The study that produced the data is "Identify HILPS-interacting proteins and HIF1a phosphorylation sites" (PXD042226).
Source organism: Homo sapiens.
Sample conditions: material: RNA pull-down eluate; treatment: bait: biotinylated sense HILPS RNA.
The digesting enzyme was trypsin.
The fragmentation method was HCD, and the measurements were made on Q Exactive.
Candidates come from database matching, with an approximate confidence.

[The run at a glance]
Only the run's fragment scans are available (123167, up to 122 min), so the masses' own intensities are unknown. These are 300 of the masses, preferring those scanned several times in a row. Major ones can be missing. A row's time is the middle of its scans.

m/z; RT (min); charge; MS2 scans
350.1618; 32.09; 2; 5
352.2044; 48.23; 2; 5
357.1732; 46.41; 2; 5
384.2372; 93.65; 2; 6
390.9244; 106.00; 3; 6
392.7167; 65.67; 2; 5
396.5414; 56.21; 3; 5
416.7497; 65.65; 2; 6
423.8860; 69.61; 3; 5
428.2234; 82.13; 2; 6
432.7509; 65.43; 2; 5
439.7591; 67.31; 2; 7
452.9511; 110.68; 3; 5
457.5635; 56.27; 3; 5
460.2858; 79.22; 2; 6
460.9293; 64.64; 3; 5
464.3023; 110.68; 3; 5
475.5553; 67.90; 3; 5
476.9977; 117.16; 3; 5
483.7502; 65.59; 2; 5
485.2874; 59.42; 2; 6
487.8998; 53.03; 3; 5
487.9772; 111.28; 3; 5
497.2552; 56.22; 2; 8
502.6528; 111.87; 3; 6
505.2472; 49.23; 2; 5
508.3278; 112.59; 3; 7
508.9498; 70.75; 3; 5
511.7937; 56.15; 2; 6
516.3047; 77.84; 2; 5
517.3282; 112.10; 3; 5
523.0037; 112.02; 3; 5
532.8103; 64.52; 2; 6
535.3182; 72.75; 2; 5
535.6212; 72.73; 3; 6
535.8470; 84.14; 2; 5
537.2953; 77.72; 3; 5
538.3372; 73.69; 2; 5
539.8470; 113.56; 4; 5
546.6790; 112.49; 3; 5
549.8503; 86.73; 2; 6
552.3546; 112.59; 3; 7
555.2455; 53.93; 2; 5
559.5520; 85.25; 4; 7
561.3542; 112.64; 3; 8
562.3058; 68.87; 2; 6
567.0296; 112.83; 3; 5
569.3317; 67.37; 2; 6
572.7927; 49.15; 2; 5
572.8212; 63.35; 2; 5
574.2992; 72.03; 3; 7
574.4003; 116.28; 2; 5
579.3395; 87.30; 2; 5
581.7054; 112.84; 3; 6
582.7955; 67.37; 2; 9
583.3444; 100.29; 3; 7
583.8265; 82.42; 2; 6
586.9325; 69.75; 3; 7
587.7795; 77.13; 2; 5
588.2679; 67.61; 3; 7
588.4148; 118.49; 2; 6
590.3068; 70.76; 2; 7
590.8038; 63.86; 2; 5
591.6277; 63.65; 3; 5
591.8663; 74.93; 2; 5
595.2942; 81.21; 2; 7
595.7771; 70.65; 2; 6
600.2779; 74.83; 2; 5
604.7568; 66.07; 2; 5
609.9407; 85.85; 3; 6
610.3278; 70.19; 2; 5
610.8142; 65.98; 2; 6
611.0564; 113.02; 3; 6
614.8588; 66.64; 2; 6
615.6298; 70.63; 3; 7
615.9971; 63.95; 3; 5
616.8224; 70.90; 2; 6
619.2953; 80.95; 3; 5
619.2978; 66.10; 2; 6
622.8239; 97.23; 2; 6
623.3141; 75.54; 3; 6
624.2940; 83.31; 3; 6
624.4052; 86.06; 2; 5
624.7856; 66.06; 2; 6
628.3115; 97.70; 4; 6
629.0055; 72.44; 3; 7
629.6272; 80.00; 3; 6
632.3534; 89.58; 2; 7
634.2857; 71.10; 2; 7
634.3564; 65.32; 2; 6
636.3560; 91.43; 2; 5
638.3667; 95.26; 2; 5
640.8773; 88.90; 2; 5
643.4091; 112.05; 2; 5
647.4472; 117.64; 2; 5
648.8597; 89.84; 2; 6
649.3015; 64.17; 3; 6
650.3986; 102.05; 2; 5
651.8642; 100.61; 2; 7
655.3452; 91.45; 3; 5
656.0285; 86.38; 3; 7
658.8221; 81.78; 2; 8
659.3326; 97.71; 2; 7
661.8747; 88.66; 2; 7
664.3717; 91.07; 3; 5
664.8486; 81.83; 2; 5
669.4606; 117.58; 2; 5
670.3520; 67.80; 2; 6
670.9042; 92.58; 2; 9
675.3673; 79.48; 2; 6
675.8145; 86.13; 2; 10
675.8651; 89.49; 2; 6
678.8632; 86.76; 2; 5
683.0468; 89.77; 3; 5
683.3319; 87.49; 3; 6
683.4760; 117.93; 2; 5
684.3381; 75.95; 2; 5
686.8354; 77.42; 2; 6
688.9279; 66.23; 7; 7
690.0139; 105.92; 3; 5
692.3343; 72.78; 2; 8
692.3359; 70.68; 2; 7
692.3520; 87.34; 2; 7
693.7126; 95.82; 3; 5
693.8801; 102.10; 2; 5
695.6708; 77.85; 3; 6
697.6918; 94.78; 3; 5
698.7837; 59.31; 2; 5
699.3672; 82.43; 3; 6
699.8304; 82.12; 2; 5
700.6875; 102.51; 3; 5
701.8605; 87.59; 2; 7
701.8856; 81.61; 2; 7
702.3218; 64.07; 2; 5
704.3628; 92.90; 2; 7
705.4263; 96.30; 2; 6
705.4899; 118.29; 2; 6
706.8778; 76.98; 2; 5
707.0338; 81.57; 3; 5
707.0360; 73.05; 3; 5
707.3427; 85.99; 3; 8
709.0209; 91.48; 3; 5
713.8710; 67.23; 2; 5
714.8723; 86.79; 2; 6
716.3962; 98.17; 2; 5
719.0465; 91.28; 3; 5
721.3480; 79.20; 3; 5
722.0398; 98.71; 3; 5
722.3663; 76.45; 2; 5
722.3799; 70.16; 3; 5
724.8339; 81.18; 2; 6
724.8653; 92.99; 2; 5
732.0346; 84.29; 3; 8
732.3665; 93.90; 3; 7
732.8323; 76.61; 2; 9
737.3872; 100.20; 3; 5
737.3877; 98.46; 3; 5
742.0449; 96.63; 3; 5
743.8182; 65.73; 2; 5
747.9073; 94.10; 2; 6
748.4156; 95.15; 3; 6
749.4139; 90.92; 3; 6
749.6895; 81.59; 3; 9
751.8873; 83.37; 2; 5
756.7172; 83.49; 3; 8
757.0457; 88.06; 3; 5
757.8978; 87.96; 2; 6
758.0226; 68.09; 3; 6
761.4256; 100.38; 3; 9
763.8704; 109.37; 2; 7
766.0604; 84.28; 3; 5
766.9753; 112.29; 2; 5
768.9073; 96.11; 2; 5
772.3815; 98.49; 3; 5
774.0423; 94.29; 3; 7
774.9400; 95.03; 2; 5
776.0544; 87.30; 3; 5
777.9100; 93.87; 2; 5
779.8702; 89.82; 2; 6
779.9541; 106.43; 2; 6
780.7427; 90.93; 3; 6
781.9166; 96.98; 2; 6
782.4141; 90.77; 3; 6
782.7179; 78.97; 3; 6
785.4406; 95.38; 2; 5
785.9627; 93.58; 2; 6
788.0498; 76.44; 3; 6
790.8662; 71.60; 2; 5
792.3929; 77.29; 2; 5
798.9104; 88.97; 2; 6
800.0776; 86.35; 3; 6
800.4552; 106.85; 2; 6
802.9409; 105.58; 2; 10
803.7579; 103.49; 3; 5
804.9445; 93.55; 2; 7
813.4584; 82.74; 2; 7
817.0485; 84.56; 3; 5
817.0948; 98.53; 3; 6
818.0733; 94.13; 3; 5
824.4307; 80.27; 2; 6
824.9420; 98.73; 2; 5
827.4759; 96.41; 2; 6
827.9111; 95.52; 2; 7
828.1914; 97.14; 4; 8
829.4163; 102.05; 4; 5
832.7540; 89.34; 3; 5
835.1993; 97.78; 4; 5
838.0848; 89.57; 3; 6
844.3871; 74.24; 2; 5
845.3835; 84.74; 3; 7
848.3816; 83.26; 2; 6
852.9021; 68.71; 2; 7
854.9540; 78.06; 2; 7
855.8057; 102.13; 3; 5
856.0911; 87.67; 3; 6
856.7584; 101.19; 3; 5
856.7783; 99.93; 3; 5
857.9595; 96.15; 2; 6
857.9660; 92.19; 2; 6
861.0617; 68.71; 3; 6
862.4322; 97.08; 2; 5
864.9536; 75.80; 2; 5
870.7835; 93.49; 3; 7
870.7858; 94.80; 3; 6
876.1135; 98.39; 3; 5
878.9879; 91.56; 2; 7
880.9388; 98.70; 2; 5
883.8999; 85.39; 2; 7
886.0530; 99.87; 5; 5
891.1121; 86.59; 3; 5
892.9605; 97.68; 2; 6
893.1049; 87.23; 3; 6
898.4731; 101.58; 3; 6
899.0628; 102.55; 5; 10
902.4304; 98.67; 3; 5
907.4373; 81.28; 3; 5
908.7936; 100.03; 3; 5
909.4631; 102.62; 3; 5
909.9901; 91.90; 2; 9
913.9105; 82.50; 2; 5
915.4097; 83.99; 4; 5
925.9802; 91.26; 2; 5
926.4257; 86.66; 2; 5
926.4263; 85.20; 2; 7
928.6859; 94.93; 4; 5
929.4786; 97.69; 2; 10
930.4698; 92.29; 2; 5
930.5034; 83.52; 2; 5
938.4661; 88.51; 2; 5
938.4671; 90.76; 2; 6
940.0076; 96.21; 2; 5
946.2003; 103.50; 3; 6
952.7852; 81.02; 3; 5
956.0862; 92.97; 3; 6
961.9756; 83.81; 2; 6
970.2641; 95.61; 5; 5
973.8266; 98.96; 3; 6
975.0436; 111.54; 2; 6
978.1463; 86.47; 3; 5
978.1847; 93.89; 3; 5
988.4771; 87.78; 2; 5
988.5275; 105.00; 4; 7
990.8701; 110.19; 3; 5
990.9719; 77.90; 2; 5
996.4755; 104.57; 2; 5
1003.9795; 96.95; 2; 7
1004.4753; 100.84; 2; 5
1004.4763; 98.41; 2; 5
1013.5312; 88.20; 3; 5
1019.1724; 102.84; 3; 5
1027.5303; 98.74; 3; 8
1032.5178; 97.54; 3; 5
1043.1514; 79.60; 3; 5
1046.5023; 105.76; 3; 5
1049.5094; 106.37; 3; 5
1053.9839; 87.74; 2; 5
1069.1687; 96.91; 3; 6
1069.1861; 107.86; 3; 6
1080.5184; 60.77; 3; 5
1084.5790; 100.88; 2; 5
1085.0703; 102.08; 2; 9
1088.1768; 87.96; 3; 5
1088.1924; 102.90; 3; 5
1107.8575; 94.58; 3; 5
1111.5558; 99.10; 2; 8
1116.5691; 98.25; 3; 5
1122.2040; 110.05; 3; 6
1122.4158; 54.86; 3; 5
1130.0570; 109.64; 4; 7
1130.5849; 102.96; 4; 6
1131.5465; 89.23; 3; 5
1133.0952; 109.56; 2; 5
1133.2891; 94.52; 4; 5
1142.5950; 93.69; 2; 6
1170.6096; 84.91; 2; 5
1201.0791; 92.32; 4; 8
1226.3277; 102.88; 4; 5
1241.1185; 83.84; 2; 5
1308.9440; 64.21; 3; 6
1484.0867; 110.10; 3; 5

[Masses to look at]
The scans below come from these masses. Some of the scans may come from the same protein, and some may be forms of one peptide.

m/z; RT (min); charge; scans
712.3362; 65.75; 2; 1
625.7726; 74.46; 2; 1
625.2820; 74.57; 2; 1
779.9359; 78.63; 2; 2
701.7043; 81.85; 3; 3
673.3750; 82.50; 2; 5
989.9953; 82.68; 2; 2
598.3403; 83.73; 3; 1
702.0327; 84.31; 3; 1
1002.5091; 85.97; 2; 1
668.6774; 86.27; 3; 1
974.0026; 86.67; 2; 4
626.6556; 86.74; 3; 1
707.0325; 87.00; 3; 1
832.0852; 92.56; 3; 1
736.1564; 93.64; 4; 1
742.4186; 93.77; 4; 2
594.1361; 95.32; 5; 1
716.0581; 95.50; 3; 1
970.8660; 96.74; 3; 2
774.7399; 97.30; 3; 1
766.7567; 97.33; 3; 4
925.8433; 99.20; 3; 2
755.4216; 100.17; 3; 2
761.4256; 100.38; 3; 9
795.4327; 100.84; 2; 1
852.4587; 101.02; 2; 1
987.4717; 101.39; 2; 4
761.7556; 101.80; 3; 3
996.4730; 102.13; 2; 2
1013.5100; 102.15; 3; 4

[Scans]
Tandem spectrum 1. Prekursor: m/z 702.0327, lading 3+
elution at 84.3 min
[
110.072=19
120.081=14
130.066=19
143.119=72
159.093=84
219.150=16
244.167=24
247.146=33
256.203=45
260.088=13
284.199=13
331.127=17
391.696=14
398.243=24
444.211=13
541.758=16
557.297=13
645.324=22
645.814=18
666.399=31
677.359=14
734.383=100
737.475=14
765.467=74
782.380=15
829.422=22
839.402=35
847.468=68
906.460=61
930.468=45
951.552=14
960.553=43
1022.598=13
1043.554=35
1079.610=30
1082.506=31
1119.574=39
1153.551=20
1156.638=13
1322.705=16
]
Fragment assignments: 244.167 is y2 | 645.324 is y6 | 782.380 is y7 | 391.696 is y7++ | 839.402 is y8 | 1082.506 is y10 | 541.758 is y10++ | 1153.551 is y11 | 666.399 is b6 | 765.467 is b7 | 951.552 is b8 | 1022.598 is b9 | 1079.610 is b10 | 1322.705 is b12 | 737.475 is a7 | 331.127 is internal-SEN | 110.072 is imm(H) | 159.093 is imm(W)
Likeliest peptide: RIPVQ(deam)AVWAGWGHASENPK
Certainty: probable, 90%

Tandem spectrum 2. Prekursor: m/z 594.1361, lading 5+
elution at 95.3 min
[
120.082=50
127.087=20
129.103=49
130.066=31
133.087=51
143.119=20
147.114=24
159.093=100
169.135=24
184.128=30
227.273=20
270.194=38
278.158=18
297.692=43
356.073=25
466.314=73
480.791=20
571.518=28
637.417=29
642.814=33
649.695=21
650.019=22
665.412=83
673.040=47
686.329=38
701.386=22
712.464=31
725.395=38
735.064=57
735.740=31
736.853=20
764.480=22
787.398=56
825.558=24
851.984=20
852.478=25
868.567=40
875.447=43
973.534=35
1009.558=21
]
Fragment assignments: 147.114 is y1 | 712.464 is y6 | 825.558 is y7 | 851.984 is y15++ | 973.534 is y17++ | 673.040 is y18+++ | 735.064 is y19+++ | 270.194 is b2 | 184.128 is b3++ | 466.314 is b4 | 297.692 is b5++ | 665.412 is b6 | 764.480 is b7 | 129.103 is y1-H2O | 127.087 is b2-NH3++ | 637.417 is a6 | 159.093 is imm(W) | 852.478 is y15++ iso1
Likeliest peptide: RIPVQAVWAGWGH(cam)ASENPKLPELLLK
Certainty: outside chance, 20%
Alternatives: RIPVQAVWAGWGHASE(cam)NPKLPELLLK (outside chance, 10%); RIPVQAVWAGWGHASENPK(cam)LPELLLK (outside chance, 5%); other (favoured, 65%)
These differ only in where the modification sits.

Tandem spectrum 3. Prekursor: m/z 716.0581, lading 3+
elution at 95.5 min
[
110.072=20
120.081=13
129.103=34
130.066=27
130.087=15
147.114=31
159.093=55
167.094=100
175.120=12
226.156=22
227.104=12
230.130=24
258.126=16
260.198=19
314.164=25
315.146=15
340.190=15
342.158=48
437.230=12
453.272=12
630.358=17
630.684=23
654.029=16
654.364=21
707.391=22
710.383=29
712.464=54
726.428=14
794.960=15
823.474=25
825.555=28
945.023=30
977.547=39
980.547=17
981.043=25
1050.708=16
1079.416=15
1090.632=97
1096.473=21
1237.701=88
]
Fragment assignments: 147.114 is y1 | 260.198 is y2 | 712.464 is y6 | 825.555 is y7 | 1050.708 is y9 | 726.428 is y13++ | 794.960 is y14++ | 823.474 is y15++ | 945.023 is y17++ | 980.547 is y18++ | 654.029 is y18+++ | 258.126 is b2 | 315.146 is b3 | 1096.473 is b10 | 129.103 is y1-H2O | 130.087 is y1-NH3 | 230.130 is a2 | 710.383 is parent-NH3+++ | 226.156 is internal-PK | 227.104 is internal-PE | 340.190 is internal-LPE | 453.272 is internal-LPEL | 110.072 is imm(H) | 159.093 is imm(W) | 654.364 is y18+++ iso1 | 981.043 is y18++ iso1
Likeliest peptide: WAGWGHASENPKLPELLLK
Certainty: secure, 99%

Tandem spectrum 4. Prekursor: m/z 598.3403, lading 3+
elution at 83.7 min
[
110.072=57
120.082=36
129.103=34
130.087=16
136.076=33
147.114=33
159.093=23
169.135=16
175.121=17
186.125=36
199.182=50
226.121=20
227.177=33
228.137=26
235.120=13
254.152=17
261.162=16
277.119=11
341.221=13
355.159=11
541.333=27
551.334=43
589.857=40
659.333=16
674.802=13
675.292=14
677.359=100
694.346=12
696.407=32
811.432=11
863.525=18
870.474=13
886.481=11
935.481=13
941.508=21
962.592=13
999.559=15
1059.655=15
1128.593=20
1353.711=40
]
Fragment assignments: 147.114 is y1 | 886.481 is y7 | 999.559 is y8 | 1128.593 is y9 | 1353.711 is y11 | 677.359 is y11++ | 227.177 is b2 | 341.221 is b3 | 129.103 is y1-H2O | 130.087 is y1-NH3 | 199.182 is a2 | 136.076 is imm(Y)
Likeliest peptide: ILNVPQELYEKGYVK
Certainty: probable, 90%

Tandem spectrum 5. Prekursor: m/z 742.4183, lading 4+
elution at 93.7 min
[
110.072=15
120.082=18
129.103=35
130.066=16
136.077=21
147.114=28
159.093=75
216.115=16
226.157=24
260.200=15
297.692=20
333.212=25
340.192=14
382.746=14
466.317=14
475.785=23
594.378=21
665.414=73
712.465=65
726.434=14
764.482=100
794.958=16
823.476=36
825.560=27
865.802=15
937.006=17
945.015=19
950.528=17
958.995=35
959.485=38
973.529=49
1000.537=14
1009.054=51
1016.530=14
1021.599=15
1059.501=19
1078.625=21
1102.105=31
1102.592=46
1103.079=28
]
Against scan 3, the neutral mass is about 820.49 Da heavier. Shared peaks include that scan's y1, y2, y6, y7 and y13++. Moved by the same mass: scan 3's b2 to 1078.625 (b10 here).
Fragment assignments: 147.114 is y1 | 260.200 is y2 | 712.465 is y6 | 825.560 is y7 | 726.434 is y13++ | 823.476 is y14++ | 945.015 is y16++ | 973.529 is y17++ | 1009.054 is y18++ | 1102.105 is y19++ | 466.317 is b4 | 594.378 is b5 | 297.692 is b5++ | 665.414 is b6 | 333.212 is b6++ | 764.482 is b7 | 382.746 is b7++ | 475.785 is b8++ | 1021.599 is b9 | 1078.625 is b10 | 958.995 is b17++ | 129.103 is y1-H2O | 1000.537 is y18-NH3++ | 226.157 is internal-PK | 340.192 is internal-LPE | 110.072 is imm(H) | 159.093 is imm(W)
Likeliest peptide: RIPVQAVWAGWGH(cam)ASENPKLPELLLK
Certainty: uncertain, 60%
Alternatives: other (uncertain, 40%)

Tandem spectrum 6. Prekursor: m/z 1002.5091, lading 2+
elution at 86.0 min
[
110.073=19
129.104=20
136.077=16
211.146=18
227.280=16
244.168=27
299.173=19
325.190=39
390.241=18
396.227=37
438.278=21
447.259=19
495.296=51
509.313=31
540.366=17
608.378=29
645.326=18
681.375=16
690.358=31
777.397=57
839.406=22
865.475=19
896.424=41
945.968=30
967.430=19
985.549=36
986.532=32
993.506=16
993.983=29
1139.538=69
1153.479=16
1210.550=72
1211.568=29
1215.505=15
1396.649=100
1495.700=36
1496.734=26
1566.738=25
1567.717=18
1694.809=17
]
Fragment assignments: 244.168 is y2 | 645.326 is y6 | 839.406 is y7 | 896.424 is y8 | 1139.538 is y10 | 1210.550 is y11 | 1396.649 is y12 | 1495.700 is y13 | 1566.738 is y14 | 1694.809 is y15 | 945.968 is y17++ | 211.146 is b2 | 438.278 is b4 | 509.313 is b5 | 608.378 is b6 | 129.104 is y1-H2O | 993.506 is parent-H2O++ | 993.983 is parent-NH3++ | 299.173 is internal-VQA | 325.190 is internal-PVQ | 396.227 is internal-PVQA | 495.296 is internal-PVQAV | 681.375 is internal-PVQAVW | 110.073 is imm(H)
Likeliest peptide: IPVQAVWAGWGH(cam)ASENPK
Certainty: favoured, 75%
Alternatives: other (outside chance, 25%)

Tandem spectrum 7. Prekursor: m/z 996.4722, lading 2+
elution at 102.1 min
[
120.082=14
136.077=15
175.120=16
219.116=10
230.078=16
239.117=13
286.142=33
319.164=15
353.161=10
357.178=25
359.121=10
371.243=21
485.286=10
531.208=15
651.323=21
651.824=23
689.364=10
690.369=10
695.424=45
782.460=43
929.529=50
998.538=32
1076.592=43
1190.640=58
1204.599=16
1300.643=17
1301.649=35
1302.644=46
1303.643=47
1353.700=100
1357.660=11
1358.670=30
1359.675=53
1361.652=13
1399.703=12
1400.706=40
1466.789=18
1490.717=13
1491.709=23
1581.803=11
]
Fragment assignments: 319.164 is y3 | 689.364 is y6 | 1300.643 is y12 | 1357.660 is y13 | 286.142 is b3 | 357.178 is b4 | 120.082 is imm(F)
Likeliest peptide: N(deam)GIAFMGPPSQAMWALGDK
Certainty: favoured, 75%
Alternatives: other (outside chance, 25%)

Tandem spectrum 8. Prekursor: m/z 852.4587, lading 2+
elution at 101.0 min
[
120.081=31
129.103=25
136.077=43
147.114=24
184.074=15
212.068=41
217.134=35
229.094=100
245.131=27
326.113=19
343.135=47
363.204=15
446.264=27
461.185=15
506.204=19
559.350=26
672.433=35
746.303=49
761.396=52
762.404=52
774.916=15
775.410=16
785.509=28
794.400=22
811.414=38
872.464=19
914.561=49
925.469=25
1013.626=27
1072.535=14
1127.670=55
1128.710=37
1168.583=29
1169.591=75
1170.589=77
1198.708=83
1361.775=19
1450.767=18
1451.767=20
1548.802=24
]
Fragment assignments: 147.114 is y1 | 446.264 is y4 | 559.350 is y5 | 672.433 is y6 | 785.509 is y7 | 914.561 is y8 | 1013.626 is y9 | 1127.670 is y10 | 1198.708 is y11 | 1361.775 is y12 | 229.094 is b2 | 343.135 is b3 | 506.204 is b4 | 129.103 is y1-H2O | 212.068 is b2-NH3 | 326.113 is b3-NH3 | 136.077 is imm(Y)
Likeliest peptide: NNNYANVELILDIAK
Certainty: secure, 99%

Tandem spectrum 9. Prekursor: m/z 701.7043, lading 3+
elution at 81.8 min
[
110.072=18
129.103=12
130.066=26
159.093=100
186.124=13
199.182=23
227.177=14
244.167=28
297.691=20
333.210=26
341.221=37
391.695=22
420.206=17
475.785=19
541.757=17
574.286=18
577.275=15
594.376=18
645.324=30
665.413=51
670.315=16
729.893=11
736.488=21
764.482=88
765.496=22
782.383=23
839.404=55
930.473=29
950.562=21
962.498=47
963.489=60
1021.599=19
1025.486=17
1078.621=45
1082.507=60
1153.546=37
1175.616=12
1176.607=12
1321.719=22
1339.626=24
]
Against scan 1, the neutral mass is about 0.99 Da lighter. The peaks in common include scan 1's y2, y6, y7, y7++, y8, y10, y10++ and y11. Shifted by that mass: that scan's b6 to 665.413, b7 to 764.482, b8 to 950.562, b9 to 1021.599, b10 to 1078.621.
Fragment assignments: 244.167 is y2 | 574.286 is y5 | 645.324 is y6 | 782.383 is y7 | 391.695 is y7++ | 839.404 is y8 | 420.206 is y8++ | 1025.486 is y9 | 1082.507 is y10 | 541.757 is y10++ | 1153.546 is y11 | 577.275 is y11++ | 1339.626 is y12 | 670.315 is y12++ | 594.376 is b5 | 297.691 is b5++ | 665.413 is b6 | 333.210 is b6++ | 764.482 is b7 | 950.562 is b8 | 475.785 is b8++ | 1021.599 is b9 | 1078.621 is b10 | 1321.719 is b12 | 729.893 is b13++ | 930.473 is b17++ | 129.103 is y1-H2O | 736.488 is a7 | 110.072 is imm(H) | 159.093 is imm(W)
Likeliest peptide: RIPVQAVWAGWGHASENPK
Certainty: secure, 99%

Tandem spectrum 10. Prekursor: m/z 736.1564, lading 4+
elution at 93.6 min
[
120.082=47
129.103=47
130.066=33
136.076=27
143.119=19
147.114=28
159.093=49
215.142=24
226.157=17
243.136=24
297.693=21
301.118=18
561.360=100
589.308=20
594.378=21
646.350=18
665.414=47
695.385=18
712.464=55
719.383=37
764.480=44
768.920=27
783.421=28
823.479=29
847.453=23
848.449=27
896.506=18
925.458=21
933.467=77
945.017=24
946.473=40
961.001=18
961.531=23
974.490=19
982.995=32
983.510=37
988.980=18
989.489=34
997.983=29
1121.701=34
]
Fragment assignments: 147.114 is y1 | 712.464 is y6 | 823.479 is y15++ | 945.017 is y17++ | 783.421 is y21+++ | 594.378 is b5 | 297.693 is b5++ | 665.414 is b6 | 764.480 is b7 | 946.473 is b17++ | 129.103 is y1-H2O | 159.093 is imm(W)
Likeliest peptide: RIPVQAVW(diox)AGWGHASENPKLPELLLK
Certainty: outside chance, 30%
Alternatives: RIPVQAVWAGW(diox)GHASENPKLPELLLK (outside chance, 5%); other (favoured, 65%)
These differ only in where the modification sits.

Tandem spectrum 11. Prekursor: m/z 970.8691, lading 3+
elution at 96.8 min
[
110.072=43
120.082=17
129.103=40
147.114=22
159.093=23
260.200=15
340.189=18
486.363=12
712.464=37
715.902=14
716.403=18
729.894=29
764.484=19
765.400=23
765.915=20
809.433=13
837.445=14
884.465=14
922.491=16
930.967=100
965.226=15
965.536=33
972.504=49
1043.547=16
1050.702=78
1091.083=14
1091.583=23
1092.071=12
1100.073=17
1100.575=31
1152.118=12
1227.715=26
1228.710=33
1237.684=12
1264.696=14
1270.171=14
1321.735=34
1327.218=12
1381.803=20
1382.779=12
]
Against scan 3, this peptide measures about 764.43 Da heavier. Recurring here: that scan's y1, y2, y6 and y9.
Fragment assignments: 147.114 is y1 | 260.200 is y2 | 486.363 is y4 | 712.464 is y6 | 1050.702 is y9 | 1381.803 is y12 | 764.484 is b7 | 1264.696 is b11 | 1321.735 is b12 | 729.894 is b13++ | 765.400 is b14++ | 930.967 is b17++ | 1043.547 is b19++ | 1100.073 is b20++ | 1382.779 is b25++ | 129.103 is y1-H2O | 972.504 is y18-NH3++ | 1091.083 is b20-H2O++ | 1091.583 is b20-NH3++ | 340.189 is internal-LPE | 110.072 is imm(H) | 159.093 is imm(W) | 1100.575 is b20++ iso1
Likeliest peptide: RIPVQAVWAGWGHASEN(deam)PKLPELLLK
Certainty: probable, 85%
Alternatives: other (outside chance, 15%)

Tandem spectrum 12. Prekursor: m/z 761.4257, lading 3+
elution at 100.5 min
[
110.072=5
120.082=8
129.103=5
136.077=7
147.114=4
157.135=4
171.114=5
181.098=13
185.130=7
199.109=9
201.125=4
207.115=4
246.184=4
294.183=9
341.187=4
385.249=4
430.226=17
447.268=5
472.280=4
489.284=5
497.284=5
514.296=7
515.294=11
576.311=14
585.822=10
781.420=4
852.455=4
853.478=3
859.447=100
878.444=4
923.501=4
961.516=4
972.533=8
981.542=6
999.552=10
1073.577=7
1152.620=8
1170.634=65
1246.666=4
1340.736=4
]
Fragment assignments: 489.284 is y5 | 576.311 is y6 | 859.447 is y8 | 430.226 is y8++ | 972.533 is y9 | 1073.577 is y10 | 1170.634 is y11 | 585.822 is y11++ | 1340.736 is y13 | 185.130 is b2 | 472.280 is b5 | 999.552 is b11 | 1152.620 is y11-H2O | 341.187 is b4-H2O | 853.478 is b9-H2O | 981.542 is b11-H2O | 157.135 is a2 | 171.114 is internal-VA | 181.098 is internal-PT-H2O | 199.109 is internal-PT | 201.125 is internal-SI
Likeliest peptide: IASSIVAQTAGIPTLPWSGSGLR
Certainty: probable, 90%

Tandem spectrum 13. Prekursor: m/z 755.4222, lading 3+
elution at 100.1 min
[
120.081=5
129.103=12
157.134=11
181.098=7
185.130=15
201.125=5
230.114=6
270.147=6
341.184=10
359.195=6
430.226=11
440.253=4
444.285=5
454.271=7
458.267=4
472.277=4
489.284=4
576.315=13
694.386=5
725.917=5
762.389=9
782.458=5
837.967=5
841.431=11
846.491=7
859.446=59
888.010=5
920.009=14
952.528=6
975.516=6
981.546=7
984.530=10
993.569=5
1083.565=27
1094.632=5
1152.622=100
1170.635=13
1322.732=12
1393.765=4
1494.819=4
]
Fragment assignments: 489.284 is y5 | 576.315 is y6 | 762.389 is y7 | 859.446 is y8 | 430.226 is y8++ | 1152.622 is y11 | 1322.732 is y13 | 1393.765 is y14 | 1494.819 is y15 | 185.130 is b2 | 359.195 is b4 | 472.277 is b5 | 841.431 is y8-H2O | 341.184 is b4-H2O | 454.271 is b5-H2O | 981.546 is b11-H2O | 1094.632 is b12-H2O | 157.134 is a2 | 444.285 is a5 | 181.098 is internal-PT(-h2o) | 201.125 is internal-SI | 230.114 is internal-QT
Likeliest peptide: IASSIVAQTAGIPT(-h2o)LPWSGSGLR
Certainty: outside chance, 25%
Alternatives: IASSIVAQT(-h2o)AGIPTLPWSGSGLR (outside chance, 5%); other (favoured, 70%)
These differ only in where the modification sits.

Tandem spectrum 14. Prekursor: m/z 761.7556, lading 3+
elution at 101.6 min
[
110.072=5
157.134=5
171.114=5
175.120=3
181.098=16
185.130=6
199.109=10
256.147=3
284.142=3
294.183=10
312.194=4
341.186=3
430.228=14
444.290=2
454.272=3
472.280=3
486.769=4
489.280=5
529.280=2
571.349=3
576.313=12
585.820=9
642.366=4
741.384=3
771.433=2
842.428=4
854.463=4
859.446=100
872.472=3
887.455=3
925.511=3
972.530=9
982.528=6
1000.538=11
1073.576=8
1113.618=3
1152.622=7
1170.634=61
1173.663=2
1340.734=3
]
Compared with scan 12, the neutral mass is about 0.99 Da heavier. Shared peaks include that scan's y6, y8, y8++, y9, y10, y11, y11++ and y13. Shifted by that mass: scan 12's b11 to 1000.538.
Fragment assignments: 175.120 is y1 | 489.280 is y5 | 576.313 is y6 | 859.446 is y8 | 430.228 is y8++ | 972.530 is y9 | 486.769 is y9++ | 1073.576 is y10 | 1170.634 is y11 | 585.820 is y11++ | 642.366 is y12++ | 1340.734 is y13 | 185.130 is b2 | 472.280 is b5 | 571.349 is b6 | 771.433 is b8 | 872.472 is b9 | 1000.538 is b11 | 1113.618 is b12 | 842.428 is y8-NH3 | 1152.622 is y11-H2O | 341.186 is b4-H2O | 454.272 is b5-H2O | 854.463 is b9-H2O | 925.511 is b10-H2O | 982.528 is b11-H2O | 157.134 is a2 | 171.114 is internal-VA | 181.098 is internal-PT-H2O | 199.109 is internal-PT | 256.147 is internal-PW-CO | 284.142 is internal-PW | 294.183 is internal-IPT-H2O | 312.194 is internal-IPT
Likeliest peptide: IASSIVAQ(deam)TAGIPTLPWSGSGLR
Certainty: probable, 95%

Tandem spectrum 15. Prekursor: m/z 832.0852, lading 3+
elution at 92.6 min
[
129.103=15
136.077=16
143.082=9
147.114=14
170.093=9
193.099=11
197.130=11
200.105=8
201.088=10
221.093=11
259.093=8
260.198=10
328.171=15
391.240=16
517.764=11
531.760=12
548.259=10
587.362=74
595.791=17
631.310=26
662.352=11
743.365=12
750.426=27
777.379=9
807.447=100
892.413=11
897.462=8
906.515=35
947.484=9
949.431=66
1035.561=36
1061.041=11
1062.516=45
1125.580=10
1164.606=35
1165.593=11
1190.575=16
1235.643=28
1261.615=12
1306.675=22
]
Fragment assignments: 147.114 is y1 | 260.198 is y2 | 391.240 is y3 | 221.093 is b2 | 662.352 is b6 | 777.379 is b7 | 892.413 is b8 | 949.431 is b9 | 1062.516 is b10 | 531.760 is b10++ | 1190.575 is b11 | 595.791 is b11++ | 1261.615 is b12 | 631.310 is b12++ | 129.103 is y1-H2O | 193.099 is a2 | 136.077 is imm(Y)
Likeliest peptide: GYVKDVDDGLQAAEE(-h2o)VGYP(ox)VMIK
Certainty: outside chance, 15%
Alternatives: GYVKDVDDGLQAAEE(-h2o)VGYPVM(ox)IK (outside chance, 10%); GYVKDVDDGLQAAE(-h2o)EVGYPVM(ox)IK (outside chance, 10%); other (favoured, 65%)
These differ only in where the modification sits.

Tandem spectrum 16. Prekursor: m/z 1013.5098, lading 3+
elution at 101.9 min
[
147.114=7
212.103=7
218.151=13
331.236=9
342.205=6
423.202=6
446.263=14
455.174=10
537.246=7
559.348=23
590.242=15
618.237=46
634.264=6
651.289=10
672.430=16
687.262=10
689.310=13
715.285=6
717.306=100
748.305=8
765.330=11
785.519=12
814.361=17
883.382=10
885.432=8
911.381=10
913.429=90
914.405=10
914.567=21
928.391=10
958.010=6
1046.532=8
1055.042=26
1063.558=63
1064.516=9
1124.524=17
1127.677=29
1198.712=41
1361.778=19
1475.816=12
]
Relative to scan 8, this peptide measures about 1334.60 Da heavier. Recurring here: that scan's y4, y5, y6, y7, y8, y10, y11 and y12.
Fragment assignments: 147.114 is y1 | 218.151 is y2 | 331.236 is y3 | 446.263 is y4 | 559.348 is y5 | 672.430 is y6 | 785.519 is y7 | 914.567 is y8 | 1127.677 is y10 | 1198.712 is y11 | 1361.778 is y12 | 1475.816 is y13 | 958.010 is y17++ | 1063.558 is y20++ | 455.174 is b4 | 618.237 is b5 | 717.306 is b6 | 814.361 is b7 | 913.429 is b8 | 1124.524 is b11 | 1055.042 is y20-NH3++ | 590.242 is a5 | 689.310 is a6 | 885.432 is a8 | 212.103 is internal-PN | 342.205 is internal-VEL | 423.202 is internal-PGGPN | 537.246 is internal-PGGPNN
Likeliest peptide: MADHYVPVPGGPNNNNYANVELILDIAK
Certainty: secure, 99%

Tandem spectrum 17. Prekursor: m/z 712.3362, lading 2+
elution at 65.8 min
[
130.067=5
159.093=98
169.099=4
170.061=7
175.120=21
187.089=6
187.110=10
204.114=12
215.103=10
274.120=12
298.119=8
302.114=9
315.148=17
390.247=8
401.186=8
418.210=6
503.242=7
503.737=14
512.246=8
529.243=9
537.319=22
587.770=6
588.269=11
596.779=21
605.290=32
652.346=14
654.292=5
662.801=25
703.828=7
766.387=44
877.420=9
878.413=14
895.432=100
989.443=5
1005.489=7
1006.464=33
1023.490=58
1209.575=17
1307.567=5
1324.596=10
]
Fragment assignments: 175.120 is y1 | 390.247 is y3 | 537.319 is y4 | 652.346 is y5 | 766.387 is y6 | 895.432 is y7 | 1023.490 is y8 | 512.246 is y8++ | 1209.575 is y9 | 605.290 is y9++ | 1324.596 is y10 | 662.801 is y10++ | 215.103 is b2 | 401.186 is b3 | 529.243 is b4 | 877.420 is y7-H2O | 878.413 is y7-NH3 | 1005.489 is y8-H2O | 1006.464 is y8-NH3 | 503.242 is y8-H2O++ | 503.737 is y8-NH3++ | 596.779 is y9-NH3++ | 1307.567 is y10-NH3 | 654.292 is y10-NH3++ | 187.110 is a2 | 703.828 is parent-NH3++ | 274.120 is internal-DW-CO | 302.114 is internal-DW | 315.148 is internal-WQ | 159.093 is imm(W)
Likeliest peptide: VDWQENDFSKR
Certainty: secure, 99%

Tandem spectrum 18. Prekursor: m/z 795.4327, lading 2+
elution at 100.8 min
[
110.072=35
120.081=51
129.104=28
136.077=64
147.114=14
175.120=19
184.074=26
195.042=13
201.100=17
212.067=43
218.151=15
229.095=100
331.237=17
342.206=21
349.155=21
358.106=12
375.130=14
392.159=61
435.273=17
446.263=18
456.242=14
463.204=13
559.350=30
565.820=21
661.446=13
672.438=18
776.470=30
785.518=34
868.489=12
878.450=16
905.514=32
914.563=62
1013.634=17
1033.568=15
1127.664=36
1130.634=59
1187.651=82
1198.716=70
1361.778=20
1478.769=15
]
Relative to scan 8, the neutral mass is about 114.05 Da lighter. Shared peaks include scan 8's y5, y6, y7, y8, y9, y10, y11 and y12. Moved by the same mass: that scan's b4 to 392.159 (b3 here).
Fragment assignments: 147.114 is y1 | 218.151 is y2 | 331.237 is y3 | 446.263 is y4 | 559.350 is y5 | 672.438 is y6 | 785.518 is y7 | 914.563 is y8 | 1013.634 is y9 | 1127.664 is y10 | 1198.716 is y11 | 1361.778 is y12 | 229.095 is b2 | 392.159 is b3 | 129.104 is y1-H2O | 212.067 is b2-NH3 | 375.130 is b3-NH3 | 201.100 is a2 | 342.206 is internal-VEL | 349.155 is internal-NYA | 136.077 is imm(Y)
Likeliest peptide: NNYANVELILDIAK
Certainty: secure, 99%

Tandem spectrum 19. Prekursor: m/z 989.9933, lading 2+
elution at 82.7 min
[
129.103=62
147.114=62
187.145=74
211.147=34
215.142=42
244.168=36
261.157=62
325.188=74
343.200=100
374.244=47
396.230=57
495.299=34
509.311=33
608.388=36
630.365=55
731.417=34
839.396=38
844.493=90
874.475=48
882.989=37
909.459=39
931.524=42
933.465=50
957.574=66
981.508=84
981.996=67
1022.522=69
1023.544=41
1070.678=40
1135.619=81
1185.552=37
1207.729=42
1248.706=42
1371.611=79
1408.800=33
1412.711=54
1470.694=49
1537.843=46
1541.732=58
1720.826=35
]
Fragment assignments: 147.114 is y1 | 244.168 is y2 | 839.396 is y8 | 1185.552 is y11 | 1371.611 is y12 | 1470.694 is y13 | 1541.732 is y14 | 933.465 is y17++ | 211.147 is b2 | 509.311 is b5 | 608.388 is b6 | 129.103 is y1-H2O | 981.508 is parent-NH3++ | 325.188 is internal-PVQ | 396.230 is internal-PVQA | 495.299 is internal-PVQAV
Likeliest peptide: IPVQAVWAGW(diox)GHASENPK
Certainty: probable, 85%
Alternatives: other (outside chance, 15%)

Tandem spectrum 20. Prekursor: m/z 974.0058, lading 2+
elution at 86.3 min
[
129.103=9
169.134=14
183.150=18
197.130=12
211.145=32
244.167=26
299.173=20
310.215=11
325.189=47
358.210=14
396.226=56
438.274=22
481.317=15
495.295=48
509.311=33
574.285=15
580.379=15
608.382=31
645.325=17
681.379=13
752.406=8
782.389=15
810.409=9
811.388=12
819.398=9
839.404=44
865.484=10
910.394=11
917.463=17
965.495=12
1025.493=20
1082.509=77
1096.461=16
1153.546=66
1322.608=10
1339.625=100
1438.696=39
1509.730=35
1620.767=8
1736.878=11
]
Relative to scan 19, this peptide measures about 31.97 Da lighter. Shared peaks include that scan's b2, b5, b6, y2 and y8. Moved by the same mass, divided by the ion's charge: that scan's y12 to 1339.625, y13 to 1438.696, y14 to 1509.730, y17++ to 917.463.
Fragment assignments: 244.167 is y2 | 358.210 is y3 | 574.285 is y5 | 645.325 is y6 | 782.389 is y7 | 839.404 is y8 | 1025.493 is y9 | 1082.509 is y10 | 1153.546 is y11 | 1339.625 is y12 | 1438.696 is y13 | 1509.730 is y14 | 819.398 is y15++ | 1736.878 is y16 | 917.463 is y17++ | 211.145 is b2 | 310.215 is b3 | 438.274 is b4 | 509.311 is b5 | 608.382 is b6 | 129.103 is y1-H2O | 1322.608 is y12-NH3 | 1620.767 is y15-NH3 | 183.150 is a2 | 481.317 is a5 | 965.495 is parent-NH3++ | 169.134 is internal-PV-CO | 197.130 is internal-PV | 299.173 is internal-VQA | 325.189 is internal-PVQ | 396.226 is internal-PVQA | 495.295 is internal-PVQAV | 681.379 is internal-PVQAVW
Likeliest peptide: IPVQAVWAGWGHASENPK
Certainty: secure, 99%

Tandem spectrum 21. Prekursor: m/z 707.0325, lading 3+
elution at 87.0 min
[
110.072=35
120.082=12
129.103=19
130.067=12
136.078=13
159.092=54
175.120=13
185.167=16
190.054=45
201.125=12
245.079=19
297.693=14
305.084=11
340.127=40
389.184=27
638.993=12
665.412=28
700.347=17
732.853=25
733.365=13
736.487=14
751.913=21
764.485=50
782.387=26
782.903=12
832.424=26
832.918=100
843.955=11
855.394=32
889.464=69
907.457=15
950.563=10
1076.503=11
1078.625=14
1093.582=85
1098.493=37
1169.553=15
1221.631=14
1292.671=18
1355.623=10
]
Fragment assignments: 782.387 is y7 | 1098.493 is y10 | 1169.553 is y11 | 1355.623 is y12 | 297.693 is b5++ | 665.412 is b6 | 764.485 is b7 | 950.563 is b8 | 1078.625 is b10 | 129.103 is y1-H2O | 175.120 is b3-H2O++ | 736.487 is a7 | 110.072 is imm(H) | 159.092 is imm(W)
Likeliest peptide: RIPVQAVWAGW(ox)GHASENPK
Certainty: outside chance, 25%
Alternatives: RIPVQAVWAGWGH(ox)ASENPK (outside chance, 5%); other (favoured, 70%)
These differ only in where the modification sits.

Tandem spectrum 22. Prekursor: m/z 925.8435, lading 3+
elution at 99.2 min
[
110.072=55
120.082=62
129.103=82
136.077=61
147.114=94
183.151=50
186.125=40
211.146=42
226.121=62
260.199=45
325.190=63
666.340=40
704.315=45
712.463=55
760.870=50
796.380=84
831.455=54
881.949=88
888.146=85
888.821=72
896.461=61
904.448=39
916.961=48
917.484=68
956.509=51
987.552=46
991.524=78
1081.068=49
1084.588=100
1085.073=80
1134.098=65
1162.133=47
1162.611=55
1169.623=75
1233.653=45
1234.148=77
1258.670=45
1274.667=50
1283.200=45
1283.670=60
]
Fragment assignments: 147.114 is y1 | 260.199 is y2 | 712.463 is y6 | 991.524 is y18++ | 1084.588 is y19++ | 1134.098 is y20++ | 1169.623 is y21++ | 1233.653 is y22++ | 1283.200 is y23++ | 888.146 is y24+++ | 211.146 is b2 | 1081.068 is b20++ | 1258.670 is b23++ | 129.103 is y1-H2O | 1274.667 is y23-NH3++ | 183.151 is a2 | 325.190 is internal-PVQ | 110.072 is imm(H) | 1234.148 is y22++ iso1
Likeliest peptide: IPVQAVWAGWGHASENPKLPELLLK plus a sodium ion in place of a proton (+21.982 Da), site not determined
Certainty: uncertain, 40%
Alternatives: other (uncertain, 60%)

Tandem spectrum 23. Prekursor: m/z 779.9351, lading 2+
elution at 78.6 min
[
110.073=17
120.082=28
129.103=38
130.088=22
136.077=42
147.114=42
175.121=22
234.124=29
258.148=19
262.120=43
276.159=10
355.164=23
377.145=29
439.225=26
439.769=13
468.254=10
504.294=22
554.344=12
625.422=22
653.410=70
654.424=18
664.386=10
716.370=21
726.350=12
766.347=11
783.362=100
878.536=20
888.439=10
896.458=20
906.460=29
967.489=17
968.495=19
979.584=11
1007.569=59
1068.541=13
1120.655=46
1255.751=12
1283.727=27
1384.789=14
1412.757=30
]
Fragment assignments: 147.114 is y1 | 276.159 is y2 | 439.225 is y3 | 906.460 is y7 | 554.344 is b4 | 653.410 is b5 | 878.536 is b7 | 439.769 is b7++ | 1007.569 is b8 | 504.294 is b8++ | 1120.655 is b9 | 1283.727 is b10 | 1412.757 is b11 | 129.103 is y1-H2O | 130.088 is y1-NH3 | 258.148 is y2-H2O | 888.439 is y7-H2O | 625.422 is a5 | 355.164 is internal-PQE | 136.077 is imm(Y)
Likeliest peptide: (cam)-RILNVPQELYEK
Certainty: uncertain, 45%
Alternatives: other (uncertain, 55%)

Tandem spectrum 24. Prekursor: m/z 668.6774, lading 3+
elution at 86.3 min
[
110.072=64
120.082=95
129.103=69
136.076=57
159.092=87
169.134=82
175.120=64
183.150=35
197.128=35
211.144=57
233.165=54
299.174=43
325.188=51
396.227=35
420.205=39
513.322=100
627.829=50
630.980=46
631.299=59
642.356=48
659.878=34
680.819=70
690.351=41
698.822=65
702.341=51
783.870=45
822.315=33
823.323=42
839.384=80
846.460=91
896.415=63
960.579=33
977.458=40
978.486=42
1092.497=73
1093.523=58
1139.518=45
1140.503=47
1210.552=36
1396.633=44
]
Compared with scan 20, the neutral mass is about 57.01 Da heavier. The peaks in common include scan 20's b2. Moved by the same mass: scan 20's y5 to 631.299, y6 to 702.341, y7 to 839.384, y8 to 896.415, y10 to 1139.518.
Fragment assignments: 631.299 is y5 | 702.341 is y6 | 839.384 is y7 | 420.205 is y7++ | 896.415 is y8 | 1139.518 is y10 | 1210.552 is y11 | 1396.633 is y12 | 698.822 is y12++ | 783.870 is y14++ | 630.980 is y17+++ | 211.144 is b2 | 129.103 is y1-H2O | 183.150 is a2 | 325.188 is internal-PVQ | 110.072 is imm(H) | 159.092 is imm(W)
Likeliest peptide: IPVQAVWAGWGHASE(cam)NPK
Certainty: favoured, 70%
Alternatives: other (outside chance, 30%)

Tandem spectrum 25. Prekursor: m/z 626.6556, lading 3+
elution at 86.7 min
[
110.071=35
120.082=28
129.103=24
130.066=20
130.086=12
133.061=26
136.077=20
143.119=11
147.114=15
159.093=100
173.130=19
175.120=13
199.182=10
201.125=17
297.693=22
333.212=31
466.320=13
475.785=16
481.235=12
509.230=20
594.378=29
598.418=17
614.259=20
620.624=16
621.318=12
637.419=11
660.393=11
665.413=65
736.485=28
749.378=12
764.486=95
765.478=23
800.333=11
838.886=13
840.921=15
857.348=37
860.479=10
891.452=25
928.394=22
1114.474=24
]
Compared with scan 9, this peptide measures about 225.15 Da lighter. Recurring here: that scan's b5, b5++, b6, b6++, b7 and b8++. Moved by the same mass: that scan's y8 to 614.259 (y6 here), y9 to 800.333 (y7 here), y10 to 857.348 (y8 here), y11 to 928.394 (y9 here), y12 to 1114.474 (y10 here).
Fragment assignments: 133.061 is y1 | 614.259 is y6 | 800.333 is y7 | 857.348 is y8 | 928.394 is y9 | 1114.474 is y10 | 466.320 is b4 | 594.378 is b5 | 297.693 is b5++ | 665.413 is b6 | 333.212 is b6++ | 764.486 is b7 | 475.785 is b8++ | 175.120 is b3-H2O++ | 637.419 is a6 | 736.485 is a7 | 110.071 is imm(H) | 159.093 is imm(W)
Likeliest peptide: RIPVQAVWAGWGHASEN
Certainty: secure, 99%

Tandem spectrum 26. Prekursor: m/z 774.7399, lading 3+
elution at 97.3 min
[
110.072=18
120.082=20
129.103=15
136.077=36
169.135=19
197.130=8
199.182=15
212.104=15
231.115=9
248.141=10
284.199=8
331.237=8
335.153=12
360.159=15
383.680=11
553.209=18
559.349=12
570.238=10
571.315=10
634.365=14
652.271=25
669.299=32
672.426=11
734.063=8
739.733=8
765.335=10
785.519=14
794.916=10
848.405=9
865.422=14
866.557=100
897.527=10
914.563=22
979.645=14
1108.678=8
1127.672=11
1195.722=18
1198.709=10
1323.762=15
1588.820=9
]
Compared with scan 8, the neutral mass is about 618.30 Da heavier. Recurring here: scan 8's y5, y6, y7, y8, y10 and y11.
Fragment assignments: 331.237 is y3 | 559.349 is y5 | 672.426 is y6 | 785.519 is y7 | 914.563 is y8 | 1127.672 is y10 | 1198.709 is y11 | 197.130 is b2 | 129.103 is y1-H2O | 897.527 is y8-NH3 | 169.135 is a2 | 212.104 is internal-PGG | 136.077 is imm(Y)
Likeliest peptide: PVPGGPNNNNYANVELILDIAK
Certainty: probable, 90%

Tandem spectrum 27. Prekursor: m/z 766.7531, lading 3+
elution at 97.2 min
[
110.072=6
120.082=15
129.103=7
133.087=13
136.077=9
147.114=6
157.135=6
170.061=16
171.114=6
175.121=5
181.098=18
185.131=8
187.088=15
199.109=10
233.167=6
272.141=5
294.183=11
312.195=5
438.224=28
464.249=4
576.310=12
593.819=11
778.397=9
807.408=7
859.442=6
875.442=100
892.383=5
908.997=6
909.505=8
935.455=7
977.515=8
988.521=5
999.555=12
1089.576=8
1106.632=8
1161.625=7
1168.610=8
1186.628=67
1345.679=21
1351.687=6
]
Fragment assignments: 175.121 is y1 | 576.310 is y6 | 778.397 is y7 | 875.442 is y8 | 438.224 is y8++ | 988.521 is y9 | 1089.576 is y10 | 1186.628 is y11 | 593.819 is y11++ | 185.131 is b2 | 999.555 is b11 | 1168.610 is y11-H2O | 157.135 is a2 | 171.114 is internal-VA | 181.098 is internal-PT-H2O | 199.109 is internal-PT | 294.183 is internal-IPT-H2O | 312.195 is internal-IPT
Likeliest peptide: IASSIVAQTAGIPTLPW(ox)SGSGLR
Certainty: uncertain, 40%
Alternatives: other (uncertain, 60%)

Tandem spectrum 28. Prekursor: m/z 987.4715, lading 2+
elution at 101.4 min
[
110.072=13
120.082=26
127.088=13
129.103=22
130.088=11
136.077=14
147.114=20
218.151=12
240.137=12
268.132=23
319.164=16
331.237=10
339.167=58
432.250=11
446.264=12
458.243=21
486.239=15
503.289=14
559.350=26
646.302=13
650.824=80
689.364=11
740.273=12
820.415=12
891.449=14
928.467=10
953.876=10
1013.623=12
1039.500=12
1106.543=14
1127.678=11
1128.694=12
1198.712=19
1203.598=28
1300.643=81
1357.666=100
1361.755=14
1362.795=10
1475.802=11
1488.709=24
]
Fragment assignments: 147.114 is y1 | 319.164 is y3 | 432.250 is y4 | 503.289 is y5 | 689.364 is y6 | 820.415 is y7 | 891.449 is y8 | 1106.543 is y10 | 1203.598 is y11 | 1300.643 is y12 | 650.824 is y12++ | 1357.666 is y13 | 1488.709 is y14 | 268.132 is b3 | 339.167 is b4 | 486.239 is b5 | 129.103 is y1-H2O | 130.088 is y1-NH3 | 240.137 is a3 | 458.243 is a5 | 120.082 is imm(F)
Likeliest peptide: N(-nh3)GIAFMGPPSQAMWALGDK
Certainty: favoured, 70%
Alternatives: other (outside chance, 30%)

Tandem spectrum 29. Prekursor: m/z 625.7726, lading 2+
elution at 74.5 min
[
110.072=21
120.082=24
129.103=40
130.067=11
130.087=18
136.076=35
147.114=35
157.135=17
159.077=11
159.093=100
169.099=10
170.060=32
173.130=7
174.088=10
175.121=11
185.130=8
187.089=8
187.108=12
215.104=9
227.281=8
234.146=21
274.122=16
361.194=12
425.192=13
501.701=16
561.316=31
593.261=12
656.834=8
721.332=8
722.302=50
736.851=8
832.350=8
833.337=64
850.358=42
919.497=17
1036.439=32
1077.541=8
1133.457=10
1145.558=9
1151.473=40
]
Against scan 17, the neutral mass is about 173.13 Da lighter. The peaks in common include that scan's b2. Shifted by that mass: that scan's y6 to 593.261 (y5 here), y7 to 722.302 (y6 here), y8 to 850.358 (y7 here), y9 to 1036.439 (y8 here), y10 to 1151.473 (y9 here).
Fragment assignments: 147.114 is y1 | 234.146 is y2 | 593.261 is y5 | 722.302 is y6 | 850.358 is y7 | 1036.439 is y8 | 1151.473 is y9 | 215.104 is b2 | 129.103 is y1-H2O | 130.087 is y1-NH3 | 832.350 is y7-H2O | 833.337 is y7-NH3 | 1133.457 is y9-H2O | 187.108 is a2 | 120.082 is imm(F) | 159.093 is imm(W)
Likeliest peptide: VDWQEN(-nh3)DFSK
Certainty: favoured, 70%
Alternatives: other (outside chance, 30%)

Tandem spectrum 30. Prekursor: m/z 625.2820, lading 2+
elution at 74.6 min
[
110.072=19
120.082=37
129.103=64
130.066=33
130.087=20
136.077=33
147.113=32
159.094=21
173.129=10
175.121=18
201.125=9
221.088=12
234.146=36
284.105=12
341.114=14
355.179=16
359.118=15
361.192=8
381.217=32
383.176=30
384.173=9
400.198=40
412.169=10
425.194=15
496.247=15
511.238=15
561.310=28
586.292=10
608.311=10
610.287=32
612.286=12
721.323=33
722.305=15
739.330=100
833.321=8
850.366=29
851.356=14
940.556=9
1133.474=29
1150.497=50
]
Fragment assignments: 147.113 is y1 | 234.146 is y2 | 381.217 is y3 | 496.247 is y4 | 610.287 is y5 | 739.330 is y6 | 1150.497 is y9 | 383.176 is b3 | 511.238 is b4 | 129.103 is y1-H2O | 130.087 is y1-NH3 | 721.323 is y6-H2O | 722.305 is y6-NH3 | 850.366 is y7-NH3 | 425.194 is y7-H2O++ | 1133.474 is y9-NH3 | 851.356 is b7-H2O | 355.179 is a3 | 284.105 is internal-D(-h2o)W | 120.082 is imm(F) | 159.094 is imm(W)
Likeliest peptide: VD(-h2o)WQENDFSK
Certainty: probable, 90%

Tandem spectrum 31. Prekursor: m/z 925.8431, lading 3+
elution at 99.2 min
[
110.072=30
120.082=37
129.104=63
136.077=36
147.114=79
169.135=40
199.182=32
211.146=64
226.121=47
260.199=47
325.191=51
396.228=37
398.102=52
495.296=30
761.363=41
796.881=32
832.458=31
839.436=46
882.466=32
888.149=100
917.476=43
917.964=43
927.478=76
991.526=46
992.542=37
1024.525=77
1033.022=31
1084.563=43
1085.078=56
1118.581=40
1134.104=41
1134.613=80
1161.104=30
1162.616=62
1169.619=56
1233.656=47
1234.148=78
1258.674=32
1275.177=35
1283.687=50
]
Fragment assignments: 147.114 is y1 | 260.199 is y2 | 991.526 is y18++ | 1084.563 is y19++ | 1134.104 is y20++ | 1169.619 is y21++ | 1233.656 is y22++ | 888.149 is y24+++ | 211.146 is b2 | 1258.674 is b23++ | 129.104 is y1-H2O | 1161.104 is y21-NH3++ | 325.191 is internal-PVQ | 396.228 is internal-PVQA | 495.296 is internal-PVQAV | 110.072 is imm(H) | 1134.613 is y20++ iso1 | 1234.148 is y22++ iso1
Likeliest peptide: IPVQAVWAGWGHASENPKLPELLLK with a sodium ion in place of a proton (+21.982 Da); the site is not settled
Certainty: uncertain, 40%
Alternatives: other (uncertain, 60%)

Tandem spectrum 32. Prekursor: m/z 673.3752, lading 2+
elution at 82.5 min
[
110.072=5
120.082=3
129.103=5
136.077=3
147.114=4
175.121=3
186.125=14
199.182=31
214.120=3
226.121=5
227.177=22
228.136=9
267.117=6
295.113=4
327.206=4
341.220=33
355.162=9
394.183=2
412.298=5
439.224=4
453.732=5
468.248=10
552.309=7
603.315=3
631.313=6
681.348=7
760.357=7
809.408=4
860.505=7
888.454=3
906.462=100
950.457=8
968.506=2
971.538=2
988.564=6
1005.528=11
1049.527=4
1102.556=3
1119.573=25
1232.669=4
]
Against scan 4, the neutral mass is about 447.26 Da lighter. Recurring here: scan 4's b2, b3 and y1. Shifted by that mass, divided by the ion's charge: that scan's y7 to 439.224 (y3 here), y8 to 552.309 (y4 here), y11 to 906.462 (y7 here), y11++ to 453.732 (y7++ here).
Fragment assignments: 147.114 is y1 | 439.224 is y3 | 552.309 is y4 | 681.348 is y5 | 809.408 is y6 | 906.462 is y7 | 453.732 is y7++ | 1005.528 is y8 | 1119.573 is y9 | 1232.669 is y10 | 227.177 is b2 | 341.220 is b3 | 129.103 is y1-H2O | 888.454 is y7-H2O | 1102.556 is y9-NH3 | 199.182 is a2 | 186.125 is internal-NV-CO | 214.120 is internal-NV | 226.121 is internal-PQ | 228.136 is internal-LN | 327.206 is internal-LNV | 355.162 is internal-PQE | 468.248 is internal-PQEL | 631.313 is internal-PQELY | 760.357 is internal-PQELYE | 136.077 is imm(Y)
Likeliest peptide: ILNVPQELYEK
Certainty: secure, 99%

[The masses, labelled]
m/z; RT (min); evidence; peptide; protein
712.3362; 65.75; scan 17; VDWQENDFSKR; ACACA
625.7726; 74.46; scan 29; VDWQEN(-nh3)DFSK (uncertain); ACACA, if the peptide is right
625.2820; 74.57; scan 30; VD(-h2o)WQENDFSK; ACACA
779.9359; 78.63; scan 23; (cam)-RILNVPQELYEK (only a guess); ACACA, if the peptide is right
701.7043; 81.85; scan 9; RIPVQAVWAGWGHASENPK; ACACA (or a close relative)
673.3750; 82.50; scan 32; ILNVPQELYEK; ACACA
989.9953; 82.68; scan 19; IPVQAVWAGW(diox)GHASENPK; ACACA (or a close relative)
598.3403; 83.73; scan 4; ILNVPQELYEKGYVK; ACACA
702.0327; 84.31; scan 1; RIPVQ(deam)AVWAGWGHASENPK; ACACA (or a close relative)
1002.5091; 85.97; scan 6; IPVQAVWAGWGH(cam)ASENPK (uncertain); ACACA (or a close relative), if the peptide is right
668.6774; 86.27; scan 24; IPVQAVWAGWGHASE(cam)NPK (uncertain); ACACA (or a close relative), if the peptide is right
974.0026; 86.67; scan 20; IPVQAVWAGWGHASENPK; ACACA (or a close relative)
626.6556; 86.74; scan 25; RIPVQAVWAGWGHASEN; ACACA (or a close relative)
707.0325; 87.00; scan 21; RIPVQAVWAGW(ox)GHASENPK (only a guess); ACACA (or a close relative), if the peptide is right
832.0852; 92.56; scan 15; GYVKDVDDGLQAAEE(-h2o)VGYP(ox)VMIK (only a guess); ACACA, if the peptide is right
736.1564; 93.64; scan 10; RIPVQAVW(diox)AGWGHASENPKLPELLLK (only a guess); ACACA, if the peptide is right
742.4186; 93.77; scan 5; RIPVQAVWAGWGH(cam)ASENPKLPELLLK (uncertain); ACACA, if the peptide is right
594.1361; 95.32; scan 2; RIPVQAVWAGWGH(cam)ASENPKLPELLLK (only a guess); ACACA, if the peptide is right
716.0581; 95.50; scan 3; WAGWGHASENPKLPELLLK; ACACA
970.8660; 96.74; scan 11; RIPVQAVWAGWGHASEN(deam)PKLPELLLK; ACACA
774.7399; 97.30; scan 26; PVPGGPNNNNYANVELILDIAK; ACACA
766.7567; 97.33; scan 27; IASSIVAQTAGIPTLPW(ox)SGSGLR (only a guess); ACACA, if the peptide is right
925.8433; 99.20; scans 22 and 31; IPVQAVWAGWGHASENPKLPELLLK + a sodium ion in place of a proton (+21.982 Da) (site open) (only a guess); ACACA, if the peptide is right
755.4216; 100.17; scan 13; IASSIVAQTAGIPT(-h2o)LPWSGSGLR (only a guess); ACACA, if the peptide is right
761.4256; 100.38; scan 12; IASSIVAQTAGIPTLPWSGSGLR; ACACA
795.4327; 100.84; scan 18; NNYANVELILDIAK; ACACA
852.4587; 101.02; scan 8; NNNYANVELILDIAK; ACACA
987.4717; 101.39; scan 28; N(-nh3)GIAFMGPPSQAMWALGDK (uncertain); ACACA, if the peptide is right
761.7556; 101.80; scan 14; IASSIVAQ(deam)TAGIPTLPWSGSGLR; ACACA
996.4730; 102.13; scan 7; N(deam)GIAFMGPPSQAMWALGDK (uncertain); ACACA, if the peptide is right
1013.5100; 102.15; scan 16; MADHYVPVPGGPNNNNYANVELILDIAK; ACACA

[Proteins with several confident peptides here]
- Scans 1, 3, 4, 8, 9, 11, 12, 14, 16, 17, 18, 19, 20, 25, 26, 30 and 32: 14 peptides of Acetyl-CoA carboxylase 1 (ACACA, Q13085). These scans cover residues 171-224 and 244-292 of its 2346 residues. 3 of the peptides could also come from a close relative. Scans 2, 5, 6, 7, 10, 13, 15, 21, 22, 23, 24, 27, 28, 29 and 31 may belong here too.